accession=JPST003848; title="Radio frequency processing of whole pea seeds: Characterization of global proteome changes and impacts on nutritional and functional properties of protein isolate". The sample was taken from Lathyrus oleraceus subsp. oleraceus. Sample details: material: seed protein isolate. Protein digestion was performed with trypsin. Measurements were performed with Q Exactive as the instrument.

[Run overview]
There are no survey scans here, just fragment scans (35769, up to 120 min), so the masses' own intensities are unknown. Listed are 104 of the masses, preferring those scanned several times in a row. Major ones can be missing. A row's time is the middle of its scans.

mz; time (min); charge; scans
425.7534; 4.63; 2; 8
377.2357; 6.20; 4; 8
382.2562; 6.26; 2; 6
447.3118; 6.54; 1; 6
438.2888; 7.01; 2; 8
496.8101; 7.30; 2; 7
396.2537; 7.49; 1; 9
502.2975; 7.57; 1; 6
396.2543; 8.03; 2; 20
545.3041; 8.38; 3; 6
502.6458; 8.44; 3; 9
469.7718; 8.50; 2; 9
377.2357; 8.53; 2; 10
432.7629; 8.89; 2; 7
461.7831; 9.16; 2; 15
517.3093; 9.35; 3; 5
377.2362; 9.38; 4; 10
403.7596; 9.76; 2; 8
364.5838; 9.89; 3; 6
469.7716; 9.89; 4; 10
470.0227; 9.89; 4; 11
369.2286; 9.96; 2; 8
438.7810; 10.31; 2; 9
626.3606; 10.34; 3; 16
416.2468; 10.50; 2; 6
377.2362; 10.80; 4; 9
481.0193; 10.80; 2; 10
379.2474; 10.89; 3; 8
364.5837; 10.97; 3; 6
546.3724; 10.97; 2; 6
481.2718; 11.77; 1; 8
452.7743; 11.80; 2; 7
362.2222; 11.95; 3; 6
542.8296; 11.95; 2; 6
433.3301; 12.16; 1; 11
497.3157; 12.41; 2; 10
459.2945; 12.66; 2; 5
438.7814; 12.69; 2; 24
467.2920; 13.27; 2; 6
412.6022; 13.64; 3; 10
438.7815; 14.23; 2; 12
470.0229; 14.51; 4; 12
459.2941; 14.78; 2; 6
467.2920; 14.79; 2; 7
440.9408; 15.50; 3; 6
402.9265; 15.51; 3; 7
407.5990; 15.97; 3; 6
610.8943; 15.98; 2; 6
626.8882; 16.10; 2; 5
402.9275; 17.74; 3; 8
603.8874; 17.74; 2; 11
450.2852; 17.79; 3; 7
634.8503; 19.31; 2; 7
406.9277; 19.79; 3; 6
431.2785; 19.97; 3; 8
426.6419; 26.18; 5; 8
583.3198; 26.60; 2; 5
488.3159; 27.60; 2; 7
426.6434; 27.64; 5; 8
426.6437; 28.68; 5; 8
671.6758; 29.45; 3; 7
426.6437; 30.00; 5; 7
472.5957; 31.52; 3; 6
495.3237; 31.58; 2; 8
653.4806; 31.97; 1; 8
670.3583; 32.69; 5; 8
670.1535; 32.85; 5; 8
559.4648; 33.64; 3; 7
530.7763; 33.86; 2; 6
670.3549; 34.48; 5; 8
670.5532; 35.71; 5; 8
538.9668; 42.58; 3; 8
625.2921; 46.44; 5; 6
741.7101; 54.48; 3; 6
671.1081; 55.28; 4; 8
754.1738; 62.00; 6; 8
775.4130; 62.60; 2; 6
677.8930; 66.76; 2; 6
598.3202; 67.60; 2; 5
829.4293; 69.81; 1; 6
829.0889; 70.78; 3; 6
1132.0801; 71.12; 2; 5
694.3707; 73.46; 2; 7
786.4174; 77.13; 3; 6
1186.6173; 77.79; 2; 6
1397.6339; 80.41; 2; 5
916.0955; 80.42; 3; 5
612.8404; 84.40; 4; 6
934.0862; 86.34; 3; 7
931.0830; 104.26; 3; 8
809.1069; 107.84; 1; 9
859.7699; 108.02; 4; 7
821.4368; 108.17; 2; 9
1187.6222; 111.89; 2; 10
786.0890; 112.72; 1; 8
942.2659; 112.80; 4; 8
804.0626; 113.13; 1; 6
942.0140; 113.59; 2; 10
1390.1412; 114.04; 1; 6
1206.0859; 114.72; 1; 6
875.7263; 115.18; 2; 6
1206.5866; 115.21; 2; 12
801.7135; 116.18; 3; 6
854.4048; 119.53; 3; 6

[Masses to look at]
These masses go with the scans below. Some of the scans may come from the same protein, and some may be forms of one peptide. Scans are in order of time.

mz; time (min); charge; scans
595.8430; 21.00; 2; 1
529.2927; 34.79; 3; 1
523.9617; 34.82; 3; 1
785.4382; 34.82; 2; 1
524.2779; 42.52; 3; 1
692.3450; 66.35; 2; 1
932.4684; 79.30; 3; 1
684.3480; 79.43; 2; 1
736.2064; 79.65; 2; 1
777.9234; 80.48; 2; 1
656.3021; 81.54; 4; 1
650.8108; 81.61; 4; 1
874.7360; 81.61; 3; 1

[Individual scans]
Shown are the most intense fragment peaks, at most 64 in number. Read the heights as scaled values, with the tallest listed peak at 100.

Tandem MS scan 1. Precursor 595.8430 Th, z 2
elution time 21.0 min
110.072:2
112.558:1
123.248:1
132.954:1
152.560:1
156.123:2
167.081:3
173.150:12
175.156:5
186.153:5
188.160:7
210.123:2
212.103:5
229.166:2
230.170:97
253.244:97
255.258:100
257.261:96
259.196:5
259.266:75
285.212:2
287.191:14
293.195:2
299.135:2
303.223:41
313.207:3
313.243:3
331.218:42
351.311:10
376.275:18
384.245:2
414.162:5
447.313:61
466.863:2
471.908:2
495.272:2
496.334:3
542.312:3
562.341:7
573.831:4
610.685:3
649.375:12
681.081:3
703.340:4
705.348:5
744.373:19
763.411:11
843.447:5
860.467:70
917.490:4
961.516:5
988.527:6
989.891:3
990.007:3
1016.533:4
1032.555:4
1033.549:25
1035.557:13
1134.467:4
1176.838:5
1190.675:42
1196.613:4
Peptide: [+229.1629]-TPNSDAK[+229.1629]
ID confidence: confident, 99%
Alternative assignments: none in contention
What each peak is:
376.275	y1
447.313	y2
562.341	y3
649.375	y4
763.411	y5
860.467	y6
331.218	b1
542.312	b3
744.373	b5
843.447	y6-NH3
303.223	a1
1190.675	p
299.135	internal PNS
414.162	internal PNSD
230.170	tag ion

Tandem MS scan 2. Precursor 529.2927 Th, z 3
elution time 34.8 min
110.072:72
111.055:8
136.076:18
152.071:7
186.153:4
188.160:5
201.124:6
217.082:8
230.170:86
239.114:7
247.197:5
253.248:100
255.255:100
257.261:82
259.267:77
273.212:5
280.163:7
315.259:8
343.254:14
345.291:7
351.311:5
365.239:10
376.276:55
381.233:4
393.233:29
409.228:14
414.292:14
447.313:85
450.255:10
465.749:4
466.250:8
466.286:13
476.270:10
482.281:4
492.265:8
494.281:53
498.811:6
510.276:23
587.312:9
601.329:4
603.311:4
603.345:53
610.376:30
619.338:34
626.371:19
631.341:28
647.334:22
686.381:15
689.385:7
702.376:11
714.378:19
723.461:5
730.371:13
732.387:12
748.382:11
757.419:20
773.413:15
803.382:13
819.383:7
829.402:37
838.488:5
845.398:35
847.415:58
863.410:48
Peptide: [+229.1629]-YTH[+15.9949]TDIYAK[+229.1629]
ID confidence: leaning, 70%
Alternative assignments: anything else, doubtful, 30%
What each peak is:
376.276	y1
447.313	y2
610.376	y3
723.461	y4
838.488	y5
393.233	b1
494.281	b2
647.334	b3
748.382	b4
863.410	b5
476.270	b2-H2O
730.371	b4-H2O
845.398	b5-H2O
365.239	a1
466.286	a2
619.338	a3
110.072	imm. H
136.076	imm. Y
230.170	tag ion

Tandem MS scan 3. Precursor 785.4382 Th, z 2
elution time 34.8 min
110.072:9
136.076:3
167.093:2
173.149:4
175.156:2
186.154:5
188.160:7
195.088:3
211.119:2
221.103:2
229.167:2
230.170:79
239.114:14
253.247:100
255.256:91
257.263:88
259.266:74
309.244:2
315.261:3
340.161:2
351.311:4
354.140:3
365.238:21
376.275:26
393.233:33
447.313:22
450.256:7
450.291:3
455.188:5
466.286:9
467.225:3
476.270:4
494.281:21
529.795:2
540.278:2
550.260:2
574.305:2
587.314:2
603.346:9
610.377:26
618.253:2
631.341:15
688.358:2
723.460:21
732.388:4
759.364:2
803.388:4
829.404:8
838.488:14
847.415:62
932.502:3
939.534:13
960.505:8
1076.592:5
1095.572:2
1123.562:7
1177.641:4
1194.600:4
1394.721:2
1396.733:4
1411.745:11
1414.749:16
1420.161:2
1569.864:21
Peptide: [+229.1629]-YTHTDIYAK[+229.1629]
ID confidence: confident, 99%
Alternative assignments: none in contention
What each peak is:
376.275	y1
447.313	y2
610.377	y3
723.460	y4
838.488	y5
939.534	y6
1076.592	y7
1177.641	y8
393.233	b1
494.281	b2
631.341	b3
732.388	b4
847.415	b5
960.505	b6
1123.562	b7
1194.600	b8
529.795	y7-H2O²⁺
476.270	b2-H2O
829.404	b5-H2O
365.238	a1
466.286	a2
603.346	a3
932.502	a6
1095.572	a7
1569.864	p
340.161	internal THT
354.140	internal HTD
455.188	internal THTD
467.225	internal HTDI
110.072	imm. H
136.076	imm. Y
230.170	tag ion

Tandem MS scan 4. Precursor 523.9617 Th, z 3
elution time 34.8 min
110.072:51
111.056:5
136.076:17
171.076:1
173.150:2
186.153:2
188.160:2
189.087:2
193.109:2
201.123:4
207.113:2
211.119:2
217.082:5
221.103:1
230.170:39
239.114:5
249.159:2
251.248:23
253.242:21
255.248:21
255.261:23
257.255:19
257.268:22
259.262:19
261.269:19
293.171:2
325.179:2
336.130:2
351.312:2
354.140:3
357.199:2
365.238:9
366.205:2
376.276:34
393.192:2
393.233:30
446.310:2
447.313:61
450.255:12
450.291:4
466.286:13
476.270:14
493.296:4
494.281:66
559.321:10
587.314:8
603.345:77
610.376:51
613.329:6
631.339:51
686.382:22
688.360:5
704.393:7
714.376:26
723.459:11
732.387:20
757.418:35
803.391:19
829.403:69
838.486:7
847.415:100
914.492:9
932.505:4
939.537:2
The same neutral mass as scan 3, in a different charge state and at about the same time. Shared peaks include that scan's b4, b5, y1, y2, y3, y4, y5 and y6.
Peptide: [+229.1629]-YTHTDIYAK[+229.1629]
ID confidence: confident, 99%
Alternative assignments: none in contention
What each peak is:
376.276	y1
447.313	y2
610.376	y3
723.459	y4
838.486	y5
939.537	y6
393.233	b1
494.281	b2
631.339	b3
732.387	b4
847.415	b5
476.270	b2-H2O
613.329	b3-H2O
714.376	b4-H2O
829.403	b5-H2O
365.238	a1
466.286	a2
603.345	a3
704.393	a4
189.087	internal TD-CO
211.119	internal TH-CO
217.082	internal TD
221.103	internal TH-H2O
239.114	internal TH
336.130	internal HTD-H2O
354.140	internal HTD
110.072	imm. H
136.076	imm. Y
230.170	tag ion

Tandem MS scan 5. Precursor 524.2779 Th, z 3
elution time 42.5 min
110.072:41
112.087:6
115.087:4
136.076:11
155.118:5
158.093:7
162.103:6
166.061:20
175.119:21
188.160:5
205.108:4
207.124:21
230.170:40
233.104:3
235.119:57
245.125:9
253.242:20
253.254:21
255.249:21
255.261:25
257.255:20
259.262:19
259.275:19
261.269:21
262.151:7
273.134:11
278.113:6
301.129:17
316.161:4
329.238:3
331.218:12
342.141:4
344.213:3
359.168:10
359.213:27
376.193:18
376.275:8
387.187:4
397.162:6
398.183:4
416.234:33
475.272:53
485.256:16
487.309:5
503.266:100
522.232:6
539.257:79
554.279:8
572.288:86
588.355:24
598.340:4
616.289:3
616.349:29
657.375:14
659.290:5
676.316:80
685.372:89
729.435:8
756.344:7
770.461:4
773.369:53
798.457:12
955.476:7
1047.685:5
Peptide: not identified

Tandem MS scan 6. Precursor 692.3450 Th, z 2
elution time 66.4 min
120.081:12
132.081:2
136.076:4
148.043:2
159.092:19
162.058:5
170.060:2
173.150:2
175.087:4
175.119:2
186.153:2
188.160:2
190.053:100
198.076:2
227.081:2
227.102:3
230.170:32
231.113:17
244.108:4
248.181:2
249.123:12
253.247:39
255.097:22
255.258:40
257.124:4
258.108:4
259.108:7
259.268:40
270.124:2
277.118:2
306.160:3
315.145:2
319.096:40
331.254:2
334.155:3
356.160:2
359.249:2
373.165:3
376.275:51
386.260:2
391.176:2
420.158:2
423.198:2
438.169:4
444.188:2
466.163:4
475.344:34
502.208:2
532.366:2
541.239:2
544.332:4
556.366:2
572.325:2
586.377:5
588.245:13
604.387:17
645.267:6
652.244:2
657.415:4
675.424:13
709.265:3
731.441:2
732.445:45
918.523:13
Peptide: [+42.0106]-M[+15.9949]EFWGAEVK[+229.1629]
ID confidence: confident, 99%
Alternative assignments: none in contention
What each peak is:
376.275	y1
475.344	y2
604.387	y3
675.424	y4
732.445	y5
918.523	y6
190.053	b1
319.096	b2
466.163	b3
652.244	b4
709.265	b5
359.249	y1-NH3
586.377	y3-H2O
657.415	y4-H2O
255.097	b2-CH4SO
588.245	b4-CH4SO
645.267	b5-CH4SO
162.058	a1
438.169	a3
244.108	internal WG
249.123	internal EF-CO
258.108	internal GAE
259.108	internal EF-H2O
277.118	internal EF
306.160	internal FW-CO
315.145	internal WGA
334.155	internal FW
391.176	internal FWG
444.188	internal WGAE
120.081	imm. F
159.092	imm. W
230.170	tag ion

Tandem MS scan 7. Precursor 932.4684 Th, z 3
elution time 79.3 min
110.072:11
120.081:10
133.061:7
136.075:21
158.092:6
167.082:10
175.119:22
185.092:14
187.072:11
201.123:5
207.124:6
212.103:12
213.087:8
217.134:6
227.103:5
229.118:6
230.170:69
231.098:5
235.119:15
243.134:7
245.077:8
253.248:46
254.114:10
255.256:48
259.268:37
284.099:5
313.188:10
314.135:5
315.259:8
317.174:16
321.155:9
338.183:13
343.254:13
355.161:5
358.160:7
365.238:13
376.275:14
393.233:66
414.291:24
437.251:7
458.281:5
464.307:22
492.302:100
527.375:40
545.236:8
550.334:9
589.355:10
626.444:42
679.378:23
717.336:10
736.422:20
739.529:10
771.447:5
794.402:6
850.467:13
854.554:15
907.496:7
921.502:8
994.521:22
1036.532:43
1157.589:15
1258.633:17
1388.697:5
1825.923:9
Peptide: [+229.1629]-YVPFNADPSSTETYSLDEIVYR
ID confidence: fairly confident, 90%
Alternative assignments: none in contention
What each peak is:
175.119	y1
338.183	y2
437.251	y3
550.334	y4
679.378	y5
794.402	y6
907.496	y7
994.521	y8
1157.589	y9
1258.633	y10
393.233	b1
492.302	b2
589.355	b3
736.422	b4
850.467	b5
921.502	b6
1036.532	b7
158.092	y1-NH3
321.155	y2-NH3
365.238	a1
464.307	a2
167.082	internal PS-H2O
185.092	internal PS
187.072	internal AD
201.123	internal SL
213.087	internal DP
229.118	internal LD
231.098	internal TE
243.134	internal EI
245.077	internal DE
358.160	internal LDE
545.236	internal PFNAD
120.081	imm. F
136.075	imm. Y
230.170	tag ion

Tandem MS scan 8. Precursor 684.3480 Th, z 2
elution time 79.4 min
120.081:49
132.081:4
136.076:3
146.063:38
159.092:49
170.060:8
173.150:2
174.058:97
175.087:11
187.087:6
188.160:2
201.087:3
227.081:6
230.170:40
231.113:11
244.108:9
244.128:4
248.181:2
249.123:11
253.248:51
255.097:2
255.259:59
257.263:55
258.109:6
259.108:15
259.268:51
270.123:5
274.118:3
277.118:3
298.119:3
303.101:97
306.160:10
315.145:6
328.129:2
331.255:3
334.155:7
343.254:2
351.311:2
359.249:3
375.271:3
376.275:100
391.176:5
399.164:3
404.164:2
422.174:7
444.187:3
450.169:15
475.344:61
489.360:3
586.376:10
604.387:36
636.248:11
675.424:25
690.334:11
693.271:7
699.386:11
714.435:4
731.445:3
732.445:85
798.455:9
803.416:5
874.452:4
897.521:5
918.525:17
Against scan 6, the neutral mass is about 15.99 Da lighter. Recurring here: that scan's y1, y2, y3, y4, y5 and y6. Moved by the same mass: scan 6's b1 to 174.058, b2 to 303.101, b3 to 450.169, b4 to 636.248, b5 to 693.271.
Peptide: [+42.0106]-MEFWGAEVK[+229.1629]
ID confidence: confident, 99%
Alternative assignments: none in contention
What each peak is:
376.275	y1
475.344	y2
604.387	y3
675.424	y4
732.445	y5
918.525	y6
174.058	b1
303.101	b2
450.169	b3
636.248	b4
693.271	b5
359.249	y1-NH3
586.376	y3-H2O
714.435	y5-H2O
146.063	a1
422.174	a3
201.087	internal AE
244.108	internal WG
249.123	internal EF-CO
258.109	internal GAE
259.108	internal EF-H2O
277.118	internal EF
306.160	internal FW-CO
315.145	internal WGA
334.155	internal FW
391.176	internal FWG
444.187	internal WGAE
120.081	imm. F
159.092	imm. W
230.170	tag ion

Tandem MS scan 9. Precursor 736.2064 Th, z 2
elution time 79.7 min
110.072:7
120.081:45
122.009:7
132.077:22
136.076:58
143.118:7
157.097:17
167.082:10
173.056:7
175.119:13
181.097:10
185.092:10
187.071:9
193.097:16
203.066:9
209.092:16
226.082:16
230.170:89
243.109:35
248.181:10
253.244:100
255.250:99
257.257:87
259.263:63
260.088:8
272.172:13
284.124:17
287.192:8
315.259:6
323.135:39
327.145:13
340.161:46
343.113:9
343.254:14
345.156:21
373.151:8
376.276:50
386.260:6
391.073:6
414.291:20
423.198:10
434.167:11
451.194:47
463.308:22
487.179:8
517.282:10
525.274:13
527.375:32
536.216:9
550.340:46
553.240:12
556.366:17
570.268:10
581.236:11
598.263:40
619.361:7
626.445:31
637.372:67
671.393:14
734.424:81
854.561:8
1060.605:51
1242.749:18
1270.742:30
Peptide: no reliable match

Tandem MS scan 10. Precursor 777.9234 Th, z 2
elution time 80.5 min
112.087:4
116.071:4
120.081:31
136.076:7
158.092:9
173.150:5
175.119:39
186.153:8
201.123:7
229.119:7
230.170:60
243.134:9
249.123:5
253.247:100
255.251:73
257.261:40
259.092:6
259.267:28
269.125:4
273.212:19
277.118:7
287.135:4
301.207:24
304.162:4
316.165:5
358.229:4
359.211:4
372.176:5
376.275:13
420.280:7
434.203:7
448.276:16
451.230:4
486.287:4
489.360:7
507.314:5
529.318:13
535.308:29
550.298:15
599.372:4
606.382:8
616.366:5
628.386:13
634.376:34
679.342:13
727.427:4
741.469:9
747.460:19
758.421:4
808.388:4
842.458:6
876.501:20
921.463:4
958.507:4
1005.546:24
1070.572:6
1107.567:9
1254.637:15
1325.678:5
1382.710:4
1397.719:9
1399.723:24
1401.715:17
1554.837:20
Peptide: [+229.1629]-AFSVIEEVFER
ID confidence: confident, 99%
Alternative assignments: none in contention
What each peak is:
175.119	y1
304.162	y2
451.230	y3
550.298	y4
679.342	y5
808.388	y6
921.463	y7
1107.567	y9
1254.637	y10
301.207	b1
448.276	b2
535.308	b3
634.376	b4
747.460	b5
876.501	b6
1005.546	b7
158.092	y1-NH3
287.135	y2-NH3
434.203	y3-NH3
616.366	b4-H2O
273.212	a1
420.280	a2
507.314	a3
606.382	a4
1554.837	p
372.176	internal IEE
112.087	imm. R-NH3
120.081	imm. F
230.170	tag ion

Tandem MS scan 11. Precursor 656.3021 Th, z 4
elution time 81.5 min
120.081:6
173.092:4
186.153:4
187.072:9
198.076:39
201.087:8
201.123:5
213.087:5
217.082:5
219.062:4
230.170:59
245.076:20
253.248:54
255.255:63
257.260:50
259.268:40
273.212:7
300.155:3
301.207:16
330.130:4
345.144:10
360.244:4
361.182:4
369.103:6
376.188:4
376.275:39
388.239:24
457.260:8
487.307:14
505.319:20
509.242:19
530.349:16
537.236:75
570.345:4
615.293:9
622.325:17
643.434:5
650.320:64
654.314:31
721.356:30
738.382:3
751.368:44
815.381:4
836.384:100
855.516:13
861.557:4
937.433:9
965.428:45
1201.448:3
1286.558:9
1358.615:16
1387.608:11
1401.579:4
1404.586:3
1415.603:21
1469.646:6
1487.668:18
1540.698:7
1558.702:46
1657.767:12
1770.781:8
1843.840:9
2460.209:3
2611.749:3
Peptide: [+229.1629]-ASC[+45.9877]LADEVAEEIQNTPC[+45.9877]EK[+229.1629] with a sodium ion in place of a proton (+21.982 Da); the site is not settled
ID confidence: tentative, 40%
Alternative assignments: anything else, tentative, 60%
What each peak is:
376.275	y1
505.319	y2
654.314	y3
751.368	y4
376.188	y4²⁺
1487.668	y10
1558.702	y11
1657.767	y12
301.207	b1
388.239	b2
537.236	b3
650.320	b4
721.356	b5
836.384	b6
965.428	b7
1286.558	b10
1415.603	b11
1770.781	b14
487.307	y2-H2O
1469.646	y10-H2O
1540.698	y11-H2O
273.212	a1
360.244	a2
509.242	a3
622.325	a4
937.433	a7
1387.608	a11
187.072	internal AD
217.082	internal DE-CO
245.076	internal DE
300.155	internal LAD
230.170	tag ion

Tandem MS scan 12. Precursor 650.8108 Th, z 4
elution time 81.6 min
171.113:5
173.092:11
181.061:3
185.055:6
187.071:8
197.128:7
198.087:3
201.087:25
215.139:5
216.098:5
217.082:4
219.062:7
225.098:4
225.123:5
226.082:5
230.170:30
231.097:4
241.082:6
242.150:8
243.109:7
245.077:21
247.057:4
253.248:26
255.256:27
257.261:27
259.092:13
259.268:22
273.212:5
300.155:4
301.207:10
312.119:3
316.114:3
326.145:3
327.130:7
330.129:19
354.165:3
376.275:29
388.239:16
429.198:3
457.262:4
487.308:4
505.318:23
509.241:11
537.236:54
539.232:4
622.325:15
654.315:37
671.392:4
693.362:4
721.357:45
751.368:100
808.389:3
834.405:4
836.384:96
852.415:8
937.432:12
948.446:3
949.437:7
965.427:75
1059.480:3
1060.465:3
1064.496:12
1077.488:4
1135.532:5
Peptide: [+229.1629]-ASC[+45.9877]LADEVAEEIQNTPC[+45.9877]EK[+229.1629]
ID confidence: fairly confident, 90%
Alternative assignments: none in contention
What each peak is:
376.275	y1
505.318	y2
654.315	y3
751.368	y4
852.415	y5
301.207	b1
388.239	b2
537.236	b3
721.357	b5
836.384	b6
965.427	b7
1064.496	b8
1135.532	b9
487.308	y2-H2O
834.405	y5-H2O
948.446	y6-H2O
949.437	y6-NH3
1077.488	y7-NH3
273.212	a1
509.241	a3
693.362	a5
808.389	a6
937.432	a7
171.113	internal VA
173.092	internal AE-CO
187.071	internal AD
198.087	internal NT-H2O
201.087	internal AE
216.098	internal NT
217.082	internal DE-CO
219.062	internal PC[+45.9877]-CO
231.097	internal EE-CO
241.082	internal EE-H2O
242.150	internal IQ
243.109	internal QN
245.077	internal DE
247.057	internal PC[+45.9877]
259.092	internal EE
300.155	internal LAD
312.119	internal AEE-H2O
316.114	internal ADE
330.129	internal AEE
429.198	internal LADE
230.170	tag ion

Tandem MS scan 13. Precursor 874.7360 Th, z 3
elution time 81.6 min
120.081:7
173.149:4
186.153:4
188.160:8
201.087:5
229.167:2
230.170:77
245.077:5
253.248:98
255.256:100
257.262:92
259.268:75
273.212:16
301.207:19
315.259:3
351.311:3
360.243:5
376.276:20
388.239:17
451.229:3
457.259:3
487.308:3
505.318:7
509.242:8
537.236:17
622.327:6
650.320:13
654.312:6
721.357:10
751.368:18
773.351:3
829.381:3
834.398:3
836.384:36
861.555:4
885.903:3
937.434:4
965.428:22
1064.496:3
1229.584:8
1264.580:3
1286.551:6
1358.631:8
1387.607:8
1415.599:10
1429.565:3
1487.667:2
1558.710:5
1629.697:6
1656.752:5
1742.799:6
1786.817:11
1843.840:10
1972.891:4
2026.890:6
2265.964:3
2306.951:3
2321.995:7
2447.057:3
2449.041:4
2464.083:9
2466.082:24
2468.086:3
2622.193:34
Peptide: [+229.1629]-ASC[+45.9877]LADEVAEEIQNTPC[+45.9877]EK[+229.1629] + a sodium ion in place of a proton (+21.982 Da) (site open)
ID confidence: tentative, 40%
Alternative assignments: anything else, tentative, 60%
What each peak is:
376.276	y1
505.318	y2
654.312	y3
751.368	y4
1358.631	y9
1487.667	y10
1558.710	y11
1786.817	y13
1972.891	y15
2321.995	y18
301.207	b1
388.239	b2
537.236	b3
650.320	b4
721.357	b5
836.384	b6
965.428	b7
1064.496	b8
1264.580	b10
1415.599	b11
1656.752	b13
487.308	y2-H2O
834.398	y5-H2O
273.212	a1
360.243	a2
509.242	a3
622.327	a4
937.434	a7
1387.607	a11
2622.193	p
230.170	tag ion

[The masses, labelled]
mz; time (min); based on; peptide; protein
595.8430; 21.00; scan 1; [+229.1629]-TPNSDAK[+229.1629]; C2H2-type domain-containing protein (A0A9D4X1F1)
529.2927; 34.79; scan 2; [+229.1629]-YTH[+15.9949]TDIYAK[+229.1629] (uncertain); Uncharacterized GPI-anchored protein At5g19230-like domain-containing protein (A0A9D4XPV0), if the peptide is right
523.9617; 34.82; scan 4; [+229.1629]-YTHTDIYAK[+229.1629]; Uncharacterized GPI-anchored protein At5g19230-like domain-containing protein (A0A9D4XPV0)
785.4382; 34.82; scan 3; [+229.1629]-YTHTDIYAK[+229.1629]; Uncharacterized GPI-anchored protein At5g19230-like domain-containing protein (A0A9D4XPV0)
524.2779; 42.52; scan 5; unknown; -
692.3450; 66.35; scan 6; [+42.0106]-M[+15.9949]EFWGAEVK[+229.1629]; C2H2-type domain-containing protein (A0A9D4X1F1)
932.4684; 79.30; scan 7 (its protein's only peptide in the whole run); [+229.1629]-YVPFNADPSSTETYSLDEIVYR; threonine synthase (A0A9D4X2Q2) (rests on one peptide)
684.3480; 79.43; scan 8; [+42.0106]-MEFWGAEVK[+229.1629]; C2H2-type domain-containing protein (A0A9D4X1F1)
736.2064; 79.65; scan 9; unknown; -
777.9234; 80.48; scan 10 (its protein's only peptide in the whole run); [+229.1629]-AFSVIEEVFER; phenylalanine ammonia-lyase (A0A9D4W4V8) (rests on one peptide)
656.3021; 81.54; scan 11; [+229.1629]-ASC[+45.9877]LADEVAEEIQNTPC[+45.9877]EK[+229.1629] plus a sodium ion in place of a proton (+21.982 Da), site not determined (only a guess); Uncharacterized GPI-anchored protein At5g19230-like domain-containing protein (A0A9D4XPV0), if the peptide is right
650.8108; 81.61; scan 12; [+229.1629]-ASC[+45.9877]LADEVAEEIQNTPC[+45.9877]EK[+229.1629]; Uncharacterized GPI-anchored protein At5g19230-like domain-containing protein (A0A9D4XPV0)
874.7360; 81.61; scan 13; [+229.1629]-ASC[+45.9877]LADEVAEEIQNTPC[+45.9877]EK[+229.1629] with a sodium ion in place of a proton (+21.982 Da); the site is not settled (only a guess); Uncharacterized GPI-anchored protein At5g19230-like domain-containing protein (A0A9D4XPV0), if the peptide is right

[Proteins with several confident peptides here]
- Scans 1, 6 and 8: 2 peptides of C2H2-type domain-containing protein (KIW84_057156, A0A9D4X1F1). These scans cover residues 1-9 and 266-272 of its 306 residues.
- Scans 3, 4 and 12: 2 peptides of Uncharacterized GPI-anchored protein At5g19230-like domain-containing protein (KIW84_030485, A0A9D4XPV0). These scans cover residues 55-73 and 128-136 of its 195 residues. Scans 2, 11 and 13 may belong here too.